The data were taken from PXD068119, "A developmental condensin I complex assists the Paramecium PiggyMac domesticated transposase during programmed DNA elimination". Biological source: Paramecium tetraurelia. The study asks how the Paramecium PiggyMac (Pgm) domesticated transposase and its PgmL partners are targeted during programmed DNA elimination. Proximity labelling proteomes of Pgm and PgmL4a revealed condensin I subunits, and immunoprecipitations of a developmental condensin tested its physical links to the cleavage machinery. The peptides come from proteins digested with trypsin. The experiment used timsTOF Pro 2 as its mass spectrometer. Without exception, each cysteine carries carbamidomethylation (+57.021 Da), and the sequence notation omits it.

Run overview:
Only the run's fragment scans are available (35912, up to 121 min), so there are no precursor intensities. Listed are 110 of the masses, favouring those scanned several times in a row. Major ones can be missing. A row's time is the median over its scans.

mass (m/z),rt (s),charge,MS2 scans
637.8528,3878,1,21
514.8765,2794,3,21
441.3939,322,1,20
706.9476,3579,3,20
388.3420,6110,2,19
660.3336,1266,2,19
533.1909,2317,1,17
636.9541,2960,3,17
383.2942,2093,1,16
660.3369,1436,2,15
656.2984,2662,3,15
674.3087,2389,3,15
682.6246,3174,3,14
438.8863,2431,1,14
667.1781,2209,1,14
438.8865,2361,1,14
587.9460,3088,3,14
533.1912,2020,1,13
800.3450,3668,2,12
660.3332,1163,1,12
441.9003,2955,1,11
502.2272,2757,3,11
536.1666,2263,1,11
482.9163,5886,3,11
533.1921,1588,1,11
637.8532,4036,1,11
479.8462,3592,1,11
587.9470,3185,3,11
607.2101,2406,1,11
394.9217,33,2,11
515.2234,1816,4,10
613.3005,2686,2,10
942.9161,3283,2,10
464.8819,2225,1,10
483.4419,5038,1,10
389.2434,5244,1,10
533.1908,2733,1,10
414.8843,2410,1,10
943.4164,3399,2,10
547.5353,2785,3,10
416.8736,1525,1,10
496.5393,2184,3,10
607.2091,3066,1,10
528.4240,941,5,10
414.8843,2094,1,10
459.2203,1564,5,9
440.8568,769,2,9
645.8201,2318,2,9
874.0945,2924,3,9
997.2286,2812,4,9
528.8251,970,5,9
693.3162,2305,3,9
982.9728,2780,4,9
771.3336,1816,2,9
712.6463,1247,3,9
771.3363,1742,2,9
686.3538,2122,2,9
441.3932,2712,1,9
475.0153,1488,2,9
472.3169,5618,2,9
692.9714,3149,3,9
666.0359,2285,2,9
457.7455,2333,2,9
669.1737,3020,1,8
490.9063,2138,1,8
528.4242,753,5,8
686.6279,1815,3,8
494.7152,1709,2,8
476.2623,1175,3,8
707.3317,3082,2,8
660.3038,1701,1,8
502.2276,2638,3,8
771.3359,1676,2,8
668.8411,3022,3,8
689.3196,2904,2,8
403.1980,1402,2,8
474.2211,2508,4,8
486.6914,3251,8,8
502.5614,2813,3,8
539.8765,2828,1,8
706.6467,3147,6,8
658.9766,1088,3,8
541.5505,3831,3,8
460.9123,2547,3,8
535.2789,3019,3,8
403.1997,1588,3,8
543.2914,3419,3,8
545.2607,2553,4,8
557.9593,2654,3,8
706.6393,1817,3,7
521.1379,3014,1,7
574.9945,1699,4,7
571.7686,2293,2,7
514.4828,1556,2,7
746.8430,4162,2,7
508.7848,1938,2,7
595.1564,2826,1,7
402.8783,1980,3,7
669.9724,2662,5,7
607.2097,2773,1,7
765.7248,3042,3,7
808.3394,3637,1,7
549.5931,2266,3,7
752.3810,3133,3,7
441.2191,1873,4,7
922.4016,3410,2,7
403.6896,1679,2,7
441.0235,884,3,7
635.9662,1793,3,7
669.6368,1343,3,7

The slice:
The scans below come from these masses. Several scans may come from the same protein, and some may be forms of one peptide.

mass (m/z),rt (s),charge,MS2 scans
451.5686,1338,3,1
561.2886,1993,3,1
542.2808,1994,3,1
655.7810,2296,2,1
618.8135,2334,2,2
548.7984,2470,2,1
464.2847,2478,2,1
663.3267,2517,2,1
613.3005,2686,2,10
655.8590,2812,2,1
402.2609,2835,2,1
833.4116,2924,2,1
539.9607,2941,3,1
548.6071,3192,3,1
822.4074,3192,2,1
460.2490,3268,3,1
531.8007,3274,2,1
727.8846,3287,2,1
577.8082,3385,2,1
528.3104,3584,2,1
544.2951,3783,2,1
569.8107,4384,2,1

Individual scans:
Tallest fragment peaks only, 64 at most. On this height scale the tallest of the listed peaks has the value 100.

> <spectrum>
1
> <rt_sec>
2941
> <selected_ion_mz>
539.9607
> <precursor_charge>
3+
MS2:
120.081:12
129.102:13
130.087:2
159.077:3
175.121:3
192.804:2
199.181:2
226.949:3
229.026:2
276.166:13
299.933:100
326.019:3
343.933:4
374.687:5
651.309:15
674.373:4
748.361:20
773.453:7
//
Top hit: LKVFEGVPPPYDTR
Certainty: fairly confident, 90%
Fragment ions:
* 748.361 = y6
* 651.309 = y5
* 276.166 = y2
* 120.081 = Imm-F
* 773.453 = b7
* 374.687 = y6++
* 175.121 = y1

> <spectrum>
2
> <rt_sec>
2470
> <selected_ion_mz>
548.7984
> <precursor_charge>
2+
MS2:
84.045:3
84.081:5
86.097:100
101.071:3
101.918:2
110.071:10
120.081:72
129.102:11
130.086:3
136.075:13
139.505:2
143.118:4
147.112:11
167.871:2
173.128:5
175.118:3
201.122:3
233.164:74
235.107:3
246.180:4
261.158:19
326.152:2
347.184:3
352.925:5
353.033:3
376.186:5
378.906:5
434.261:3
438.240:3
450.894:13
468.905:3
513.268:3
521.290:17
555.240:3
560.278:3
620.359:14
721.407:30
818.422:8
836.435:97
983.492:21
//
Top hit: LFDTVSSTVK
Certainty: confident, 99%
Fragment ions:
* 86.097 = Imm-L/I
* 836.435 = y8
* 233.164 = a2
* 120.081 = Imm-F
* 721.407 = y7
* 983.492 = y9
* 261.158 = b2
* 521.290 = y5
* 620.359 = y6
* 129.102 = y1-H2O
* 147.112 = y1
* 818.422 = y8-H2O
* 173.128 = int(TV-CO)
* 84.081 = Imm-K-NH3
* 376.186 = b3
* 246.180 = y2
* 434.261 = y4
* 201.122 = int(TV)
* 130.086 = y1-NH3

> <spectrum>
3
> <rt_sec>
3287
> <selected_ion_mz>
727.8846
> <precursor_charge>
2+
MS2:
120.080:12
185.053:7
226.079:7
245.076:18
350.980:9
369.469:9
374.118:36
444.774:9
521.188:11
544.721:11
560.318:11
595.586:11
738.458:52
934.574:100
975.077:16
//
Top hit: (ac)-SDEFPVPKPIQR
Certainty: fairly confident, 90%
Fragment ions:
* 934.574 = y8
* 738.458 = y6
* 374.118 = b3
* 245.076 = b2
* 120.080 = Imm-F
* 521.188 = b4

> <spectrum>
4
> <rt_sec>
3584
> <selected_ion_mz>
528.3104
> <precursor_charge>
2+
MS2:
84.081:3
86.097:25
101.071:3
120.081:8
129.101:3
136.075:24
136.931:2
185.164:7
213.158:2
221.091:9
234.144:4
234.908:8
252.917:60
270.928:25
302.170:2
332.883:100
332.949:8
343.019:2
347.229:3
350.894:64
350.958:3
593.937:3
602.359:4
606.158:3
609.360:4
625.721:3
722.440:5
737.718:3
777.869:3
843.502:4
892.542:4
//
Top hit: YGLIYVISK
Certainty: confident, 99%
Fragment ions:
* 86.097 = Imm-L/I
* 136.075 = Imm-Y
* 221.091 = b2
* 722.440 = y6
* 609.360 = y5
* 892.542 = y8
* 234.144 = y2
* 84.081 = Imm-K-NH3
* 347.229 = y3
* 129.101 = y1-H2O

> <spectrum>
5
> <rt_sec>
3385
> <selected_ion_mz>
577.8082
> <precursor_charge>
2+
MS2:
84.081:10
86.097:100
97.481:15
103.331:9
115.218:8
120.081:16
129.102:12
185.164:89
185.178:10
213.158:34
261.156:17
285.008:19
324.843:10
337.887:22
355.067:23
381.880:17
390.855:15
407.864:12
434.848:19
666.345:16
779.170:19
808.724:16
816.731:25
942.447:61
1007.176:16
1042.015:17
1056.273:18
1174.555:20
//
Top hit: VIFEEYLNK
Certainty: fairly confident, 90%
Fragment ions:
* 86.097 = Imm-L/I
* 185.164 = a2
* 942.447 = y7
* 213.158 = b2
* 261.156 = y2
* 120.081 = Imm-F
* 666.345 = y5
* 129.102 = y1-H2O
* 84.081 = Imm-K-NH3

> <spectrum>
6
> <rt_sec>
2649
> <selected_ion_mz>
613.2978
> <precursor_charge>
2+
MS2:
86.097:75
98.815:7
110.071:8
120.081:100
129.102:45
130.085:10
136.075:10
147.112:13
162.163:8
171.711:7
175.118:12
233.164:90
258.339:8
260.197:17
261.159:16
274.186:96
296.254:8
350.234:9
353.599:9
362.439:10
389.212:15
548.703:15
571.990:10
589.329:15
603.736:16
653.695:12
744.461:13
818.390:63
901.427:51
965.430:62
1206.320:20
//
Top hit: FLM(ox)DNSIDVR
Certainty: confident, 99%
Fragment ions:
* 120.081 = Imm-F
* 274.186 = y2
* 233.164 = a2
* 86.097 = Imm-L/I
* 818.390 = y7
* 965.430 = y8
* 261.159 = b2
* 589.329 = y5
* 389.212 = y3
* 175.118 = y1

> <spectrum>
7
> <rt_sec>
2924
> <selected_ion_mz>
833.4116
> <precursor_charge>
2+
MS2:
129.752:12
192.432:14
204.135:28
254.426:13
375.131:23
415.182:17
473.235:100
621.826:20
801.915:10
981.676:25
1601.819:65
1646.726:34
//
Top hit: (ac)-M(ox)QGFKVETITPGDGK
Certainty: tentative, 60%
Next best: anything else (tentative, 40%)
Fragment ions:
* 473.235 = y5
* 204.135 = y2
* 375.131 = b3

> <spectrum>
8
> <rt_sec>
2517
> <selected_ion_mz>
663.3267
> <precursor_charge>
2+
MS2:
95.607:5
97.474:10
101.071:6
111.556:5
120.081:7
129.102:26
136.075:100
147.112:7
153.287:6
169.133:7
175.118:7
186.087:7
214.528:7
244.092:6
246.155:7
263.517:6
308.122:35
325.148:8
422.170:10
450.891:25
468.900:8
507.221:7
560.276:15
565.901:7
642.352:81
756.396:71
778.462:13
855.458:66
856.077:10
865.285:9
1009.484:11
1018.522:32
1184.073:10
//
Top hit: SGYYVNPEAVAR
Certainty: confident, 99%
Fragment ions:
* 136.075 = Imm-Y
* 642.352 = y6
* 756.396 = y7
* 855.458 = y8
* 308.122 = b3
* 1018.522 = y9
* 175.118 = y1
* 246.155 = y2

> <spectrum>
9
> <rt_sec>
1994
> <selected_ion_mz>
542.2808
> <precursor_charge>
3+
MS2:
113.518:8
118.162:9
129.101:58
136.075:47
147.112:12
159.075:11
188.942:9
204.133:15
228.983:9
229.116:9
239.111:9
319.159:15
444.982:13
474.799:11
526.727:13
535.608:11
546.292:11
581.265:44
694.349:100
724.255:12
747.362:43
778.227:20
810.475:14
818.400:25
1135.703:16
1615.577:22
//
Top hit: THNVELLASNNIDGK
Certainty: confident, 99%
Fragment ions:
* 694.349 = b6
* 129.101 = y1-H2O
* 581.265 = b5
* 747.362 = y7
* 818.400 = y8
* 319.159 = y3
* 204.133 = y2
* 147.112 = y1
* 546.292 = y5
* 159.075 = int(AS)
* 229.116 = int(VE)
* 239.111 = b2

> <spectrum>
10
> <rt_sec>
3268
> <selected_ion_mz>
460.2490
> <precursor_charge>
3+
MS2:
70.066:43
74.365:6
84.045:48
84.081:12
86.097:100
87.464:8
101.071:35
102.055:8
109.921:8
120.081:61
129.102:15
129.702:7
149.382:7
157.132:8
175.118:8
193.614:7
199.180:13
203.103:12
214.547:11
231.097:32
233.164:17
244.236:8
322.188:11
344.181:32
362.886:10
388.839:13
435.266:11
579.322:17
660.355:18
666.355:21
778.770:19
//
Top hit: TELIQQSGSLFR
Certainty: confident, 99%
Fragment ions:
* 86.097 = Imm-L/I
* 120.081 = Imm-F
* 84.045 = Imm-E-H2O
* 101.071 = Imm-Q
* 344.181 = b3
* 231.097 = b2
* 666.355 = y6
* 579.322 = y5
* 203.103 = a2
* 322.188 = y2
* 435.266 = y3
* 102.055 = Imm-E
* 175.118 = y1

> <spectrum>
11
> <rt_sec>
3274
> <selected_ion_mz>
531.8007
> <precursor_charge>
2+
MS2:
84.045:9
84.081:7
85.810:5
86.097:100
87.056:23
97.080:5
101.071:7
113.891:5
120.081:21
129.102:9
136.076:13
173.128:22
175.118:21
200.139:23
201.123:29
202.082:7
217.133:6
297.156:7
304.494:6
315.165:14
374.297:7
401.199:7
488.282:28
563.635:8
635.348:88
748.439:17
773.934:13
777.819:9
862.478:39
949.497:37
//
Top hit: ISNIFAIER
Certainty: confident, 99%
Fragment ions:
* 86.097 = Imm-L/I
* 635.348 = y5
* 862.478 = y7
* 949.497 = y8
* 201.123 = b2
* 488.282 = y4
* 87.056 = Imm-N
* 173.128 = a2
* 175.118 = y1
* 120.081 = Imm-F
* 748.439 = y6
* 315.165 = b3
* 84.045 = Imm-E-H2O
* 202.082 = int(SN)
* 297.156 = b3-H2O

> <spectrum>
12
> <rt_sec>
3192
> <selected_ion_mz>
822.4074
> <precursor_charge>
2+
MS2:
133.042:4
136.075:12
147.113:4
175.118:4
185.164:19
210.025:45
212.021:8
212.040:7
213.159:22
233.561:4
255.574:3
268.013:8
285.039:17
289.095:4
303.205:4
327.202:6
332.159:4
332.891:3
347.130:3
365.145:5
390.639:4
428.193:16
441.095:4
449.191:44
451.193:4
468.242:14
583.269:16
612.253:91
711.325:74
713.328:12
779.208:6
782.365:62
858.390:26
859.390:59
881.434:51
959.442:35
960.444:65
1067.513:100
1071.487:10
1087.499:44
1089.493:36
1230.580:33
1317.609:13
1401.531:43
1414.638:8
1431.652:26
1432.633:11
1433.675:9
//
Top hit: VLNSYWVAQDGTYK
Certainty: confident, 99%
Fragment ions:
* 1067.513 = y9
* 711.325 = y6
* 782.365 = y7
* 881.434 = y8
* 1230.580 = y10
* 1431.652 = y12
* 213.159 = b2
* 185.164 = a2
* 583.269 = y5
* 468.242 = y4
* 1317.609 = y11
* 136.075 = Imm-Y
* 1414.638 = y12-NH3
* 327.202 = b3
* 365.145 = int(NSY)
* 147.113 = y1

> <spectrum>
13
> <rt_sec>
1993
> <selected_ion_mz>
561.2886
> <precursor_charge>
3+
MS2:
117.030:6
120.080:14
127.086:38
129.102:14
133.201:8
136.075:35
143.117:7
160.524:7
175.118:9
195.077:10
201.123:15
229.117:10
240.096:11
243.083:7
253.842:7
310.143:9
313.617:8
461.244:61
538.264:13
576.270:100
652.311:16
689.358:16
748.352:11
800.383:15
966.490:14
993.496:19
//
Top hit: VETAHVVEQIDANTR
Certainty: fairly confident, 90%
Fragment ions:
* 576.270 = y5
* 461.244 = y4
* 993.496 = b9
* 689.358 = y6
* 800.383 = y7-NH3
* 201.123 = a2
* 538.264 = b5
* 229.117 = b2
* 175.118 = y1

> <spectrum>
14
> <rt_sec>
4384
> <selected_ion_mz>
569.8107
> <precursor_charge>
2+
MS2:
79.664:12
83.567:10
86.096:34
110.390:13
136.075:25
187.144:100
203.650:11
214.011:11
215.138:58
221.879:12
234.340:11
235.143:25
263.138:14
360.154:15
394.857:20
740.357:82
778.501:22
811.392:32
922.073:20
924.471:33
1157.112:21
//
Top hit: TLLAPFDFSK
Certainty: fairly confident, 90%
Fragment ions:
* 187.144 = a2
* 740.357 = y6
* 215.138 = b2
* 86.096 = Imm-L/I
* 924.471 = y8
* 811.392 = y7
* 360.154 = int(PFD)

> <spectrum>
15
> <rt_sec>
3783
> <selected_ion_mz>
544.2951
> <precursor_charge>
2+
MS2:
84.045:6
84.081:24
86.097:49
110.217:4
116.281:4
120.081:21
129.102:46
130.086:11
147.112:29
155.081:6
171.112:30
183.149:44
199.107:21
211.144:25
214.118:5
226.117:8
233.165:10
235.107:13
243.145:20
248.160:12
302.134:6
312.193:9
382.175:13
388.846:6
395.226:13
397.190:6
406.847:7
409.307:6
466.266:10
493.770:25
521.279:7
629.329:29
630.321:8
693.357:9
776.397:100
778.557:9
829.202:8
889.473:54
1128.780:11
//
Top hit: TPLFYAFTK
Certainty: leaning, 65%
Next best: TPIFYAFTK (doubtful, 30%)
Fragment ions for the leading candidate:
* 776.397 = y6
* 889.473 = y7
* 86.097 = Imm-L/I
* 129.102 = y1-H2O
* 183.149 = int(PL-CO)
* 171.112 = a2
* 147.112 = y1
* 629.329 = y5
* 493.770 = y8++
* 211.144 = int(PL)
* 84.081 = Imm-K-NH3
* 199.107 = b2
* 120.081 = Imm-F
* 395.226 = y3
* 382.175 = int(FYA)
* 235.107 = int(YA)
* 248.160 = y2
* 130.086 = y1-NH3
* 466.266 = y4
* 312.193 = b3
* 693.357 = b6

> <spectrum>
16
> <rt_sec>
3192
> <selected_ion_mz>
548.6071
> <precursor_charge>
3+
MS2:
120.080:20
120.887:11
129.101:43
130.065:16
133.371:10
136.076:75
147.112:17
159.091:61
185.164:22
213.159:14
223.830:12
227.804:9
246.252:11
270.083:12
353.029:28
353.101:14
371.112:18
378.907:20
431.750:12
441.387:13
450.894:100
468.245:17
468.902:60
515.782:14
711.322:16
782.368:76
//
Same neutral mass as scan 12, at another charge and at about the same time. The peaks in common include scan 12's b2, y1, y4, y6 and y7.
Top hit: VLNSYWVAQDGTYK
Certainty: fairly confident, 90%
Fragment ions:
* 782.368 = y7
* 136.076 = Imm-Y
* 159.091 = Imm-W
* 129.101 = y1-H2O
* 185.164 = a2
* 147.112 = y1
* 468.245 = y4
* 711.322 = y6
* 213.159 = b2

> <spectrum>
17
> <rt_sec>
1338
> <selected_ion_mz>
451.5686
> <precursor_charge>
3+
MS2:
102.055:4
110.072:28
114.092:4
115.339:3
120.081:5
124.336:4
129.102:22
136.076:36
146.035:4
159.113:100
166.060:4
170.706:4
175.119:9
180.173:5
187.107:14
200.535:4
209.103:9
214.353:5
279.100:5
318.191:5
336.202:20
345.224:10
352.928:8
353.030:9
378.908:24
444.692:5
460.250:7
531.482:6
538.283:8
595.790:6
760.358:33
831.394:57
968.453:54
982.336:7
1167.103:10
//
Top hit: SVVVHAGQDDLGR
Certainty: confident, 98%
Fragment ions:
* 159.113 = a2
* 831.394 = y8
* 968.453 = y9
* 760.358 = y7
* 110.072 = Imm-H
* 336.202 = int(VVH)
* 187.107 = b2
* 345.224 = y3
* 209.103 = int(HA)
* 175.119 = y1
* 460.250 = y4

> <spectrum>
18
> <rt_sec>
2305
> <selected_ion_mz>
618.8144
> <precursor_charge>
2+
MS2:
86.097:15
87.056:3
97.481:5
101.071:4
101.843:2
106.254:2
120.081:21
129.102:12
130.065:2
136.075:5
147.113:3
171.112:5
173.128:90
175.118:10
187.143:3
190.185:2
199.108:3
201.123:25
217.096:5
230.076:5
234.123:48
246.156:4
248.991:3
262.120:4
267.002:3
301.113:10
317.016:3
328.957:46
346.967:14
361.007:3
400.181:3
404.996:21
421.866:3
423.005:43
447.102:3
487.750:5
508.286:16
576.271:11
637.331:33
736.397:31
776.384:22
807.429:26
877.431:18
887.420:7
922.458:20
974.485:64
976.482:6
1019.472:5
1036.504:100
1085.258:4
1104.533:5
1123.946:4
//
Top hit: TVNDAVEYVAR
Certainty: confident, 99%
Fragment ions:
* 1036.504 = y9
* 173.128 = a2
* 637.331 = y5
* 736.397 = y6
* 807.429 = y7
* 201.123 = b2
* 922.458 = y8
* 508.286 = y4
* 301.113 = int(NDA)
* 175.118 = y1
* 230.076 = int(ND)
* 171.112 = int(AV)
* 1019.472 = y9-NH3
* 136.075 = Imm-Y
* 246.156 = y2
* 400.181 = int(VNDA)
* 87.056 = Imm-N

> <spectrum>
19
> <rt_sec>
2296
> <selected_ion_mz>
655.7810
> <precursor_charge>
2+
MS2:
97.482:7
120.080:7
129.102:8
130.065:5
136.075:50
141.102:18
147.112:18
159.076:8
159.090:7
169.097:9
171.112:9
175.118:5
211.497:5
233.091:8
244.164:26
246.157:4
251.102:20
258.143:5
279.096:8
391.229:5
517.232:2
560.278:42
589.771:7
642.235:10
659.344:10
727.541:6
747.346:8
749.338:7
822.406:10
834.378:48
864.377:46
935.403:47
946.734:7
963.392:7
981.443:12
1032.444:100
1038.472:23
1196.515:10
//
Top hit: YDPADENDFPK
Certainty: confident, 99%
Fragment ions:
* 1032.444 = y9
* 136.075 = Imm-Y
* 935.403 = y8
* 864.377 = y7
* 244.164 = y2
* 251.102 = a2
* 147.112 = y1
* 141.102 = int(PA-CO)
* 642.235 = int(PADEND)
* 169.097 = int(PA)
* 129.102 = y1-H2O
* 279.096 = b2
* 120.080 = Imm-F
* 749.338 = y6
* 391.229 = y3

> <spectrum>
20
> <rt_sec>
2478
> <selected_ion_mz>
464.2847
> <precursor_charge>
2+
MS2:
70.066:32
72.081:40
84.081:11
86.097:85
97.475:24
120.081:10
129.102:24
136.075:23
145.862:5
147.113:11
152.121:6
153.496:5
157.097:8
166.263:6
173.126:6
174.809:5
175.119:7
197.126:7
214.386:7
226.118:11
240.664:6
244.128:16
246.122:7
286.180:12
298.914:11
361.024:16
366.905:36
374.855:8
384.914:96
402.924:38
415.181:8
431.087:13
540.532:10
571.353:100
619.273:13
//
Top hit: VGSIPLSVR
Certainty: tentative, 45%
Next best: anything else (tentative, 55%)
Fragment ions:
* 571.353 = y5
* 86.097 = Imm-L/I
* 72.081 = Imm-V
* 70.066 = Imm-P
* 129.102 = a2
* 244.128 = b3
* 286.180 = y5++
* 226.118 = b3-H2O
* 157.097 = b2
* 175.119 = y1

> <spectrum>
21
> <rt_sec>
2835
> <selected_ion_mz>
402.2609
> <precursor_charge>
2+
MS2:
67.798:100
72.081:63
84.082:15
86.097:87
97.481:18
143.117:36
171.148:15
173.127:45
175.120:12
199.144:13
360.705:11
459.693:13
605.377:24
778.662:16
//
Top hit: VVAVFLR
Certainty: leaning, 80%
Next best: anything else (doubtful, 20%)
Fragment ions:
* 86.097 = Imm-L/I
* 72.081 = Imm-V
* 605.377 = y5
* 171.148 = a2
* 199.144 = b2
* 175.120 = y1

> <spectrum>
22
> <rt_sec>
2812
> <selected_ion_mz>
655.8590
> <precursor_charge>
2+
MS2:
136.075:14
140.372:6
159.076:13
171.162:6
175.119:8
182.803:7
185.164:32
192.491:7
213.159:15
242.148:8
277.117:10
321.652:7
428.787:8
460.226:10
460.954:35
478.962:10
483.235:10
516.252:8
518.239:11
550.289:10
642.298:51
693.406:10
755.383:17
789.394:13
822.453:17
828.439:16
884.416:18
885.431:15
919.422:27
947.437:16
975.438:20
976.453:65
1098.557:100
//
Against scan 5, the neutral mass is about 156.10 Da heavier. The peaks in common include scan 5's b2. Moved by the same mass: scan 5's y5 to 822.453 (y6 here), y7 to 1098.557 (y8 here).
Top hit: VIFEEYLNKR
Certainty: fairly confident, 90%
Fragment ions:
* 1098.557 = y8
* 185.164 = a2
* 822.453 = y6
* 213.159 = b2
* 136.075 = Imm-Y
* 693.406 = y5
* 175.119 = y1

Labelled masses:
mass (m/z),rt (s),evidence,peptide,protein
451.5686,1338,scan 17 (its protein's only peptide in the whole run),SVVVHAGQDDLGR,Superoxide dismutase [Cu-Zn] (A0D4J6) (rests on one peptide)
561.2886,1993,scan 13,VETAHVVEQIDANTR,START domain-containing protein (A0BFT6)
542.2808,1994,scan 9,THNVELLASNNIDGK,Poly [ADP-ribose] polymerase (A0BYL4)
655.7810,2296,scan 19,YDPADENDFPK,succinate dehydrogenase (A0DM52)
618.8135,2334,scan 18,TVNDAVEYVAR,Acyl carrier protein (A0C8X9)
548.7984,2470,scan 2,LFDTVSSTVK,succinate dehydrogenase (A0DM52)
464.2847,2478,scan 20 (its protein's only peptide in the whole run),VGSIPLSVR (only a guess),"glycine hydroxymethyltransferase (A0CF19), if the peptide is right (rests on one peptide)"
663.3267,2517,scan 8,SGYYVNPEAVAR,a variant or close relative of Acyl carrier protein (A0C8X9)
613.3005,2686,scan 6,FLM(ox)DNSIDVR,Poly [ADP-ribose] polymerase (A0BYL4)
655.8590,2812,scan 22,VIFEEYLNKR,60S ribosomal protein L13a (A0BZE5)
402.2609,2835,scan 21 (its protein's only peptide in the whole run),VVAVFLR (uncertain),"Cell division control protein 73 C-terminal domain-containing protein (A0CKM8), if the peptide is right (rests on one peptide)"
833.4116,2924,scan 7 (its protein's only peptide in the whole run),(ac)-M(ox)QGFKVETITPGDGK (uncertain),"peptidylprolyl isomerase (A0CYA1), if the peptide is right (rests on one peptide)"
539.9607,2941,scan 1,LKVFEGVPPPYDTR,60S ribosomal protein L13a (A0BZE5)
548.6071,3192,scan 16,VLNSYWVAQDGTYK,Ribosomal protein L15 (A0BVY0)
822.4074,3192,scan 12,VLNSYWVAQDGTYK,Ribosomal protein L15 (A0BVY0)
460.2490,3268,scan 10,TELIQQSGSLFR,60S ribosomal protein L13a (A0BZE5)
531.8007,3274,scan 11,ISNIFAIER,a variant or close relative of Poly [ADP-ribose] polymerase (A0BYL4)
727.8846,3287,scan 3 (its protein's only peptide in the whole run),(ac)-SDEFPVPKPIQR,Uncharacterized protein (A0BYX4) (rests on one peptide)
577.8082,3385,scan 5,VIFEEYLNK,60S ribosomal protein L13a (A0BZE5)
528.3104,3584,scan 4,YGLIYVISK,Clathrin heavy chain (A0CHK3)
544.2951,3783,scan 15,TPLFYAFTK (I or L uncertain),Poly [ADP-ribose] polymerase (A0BYL4)
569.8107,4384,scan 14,TLLAPFDFSK,a variant or close relative of Poly [ADP-ribose] polymerase (A0BYL4)

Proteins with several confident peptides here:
- Scans 1, 5, 10 and 22: 4 peptides of 60S ribosomal protein L13a (GSPATT00033765001, A0BZE5). These scans cover residues 37-48, 51-60 and 101-114 of its 198 residues.
- Scans 2 and 19: 2 peptides of succinate dehydrogenase (GSPATT00018337001, A0DM52). These scans cover residues 30-39 and 70-80 of its 305 residues.
- Scans 6, 9, 11, 14 and 15: 5 peptides of Poly [ADP-ribose] polymerase (GSPATT00033484001, A0BYL4) or of its close relatives.
- Scans 8 and 18: 2 peptides of Acyl carrier protein (GSPATT00036382001, A0C8X9) or of its close relatives.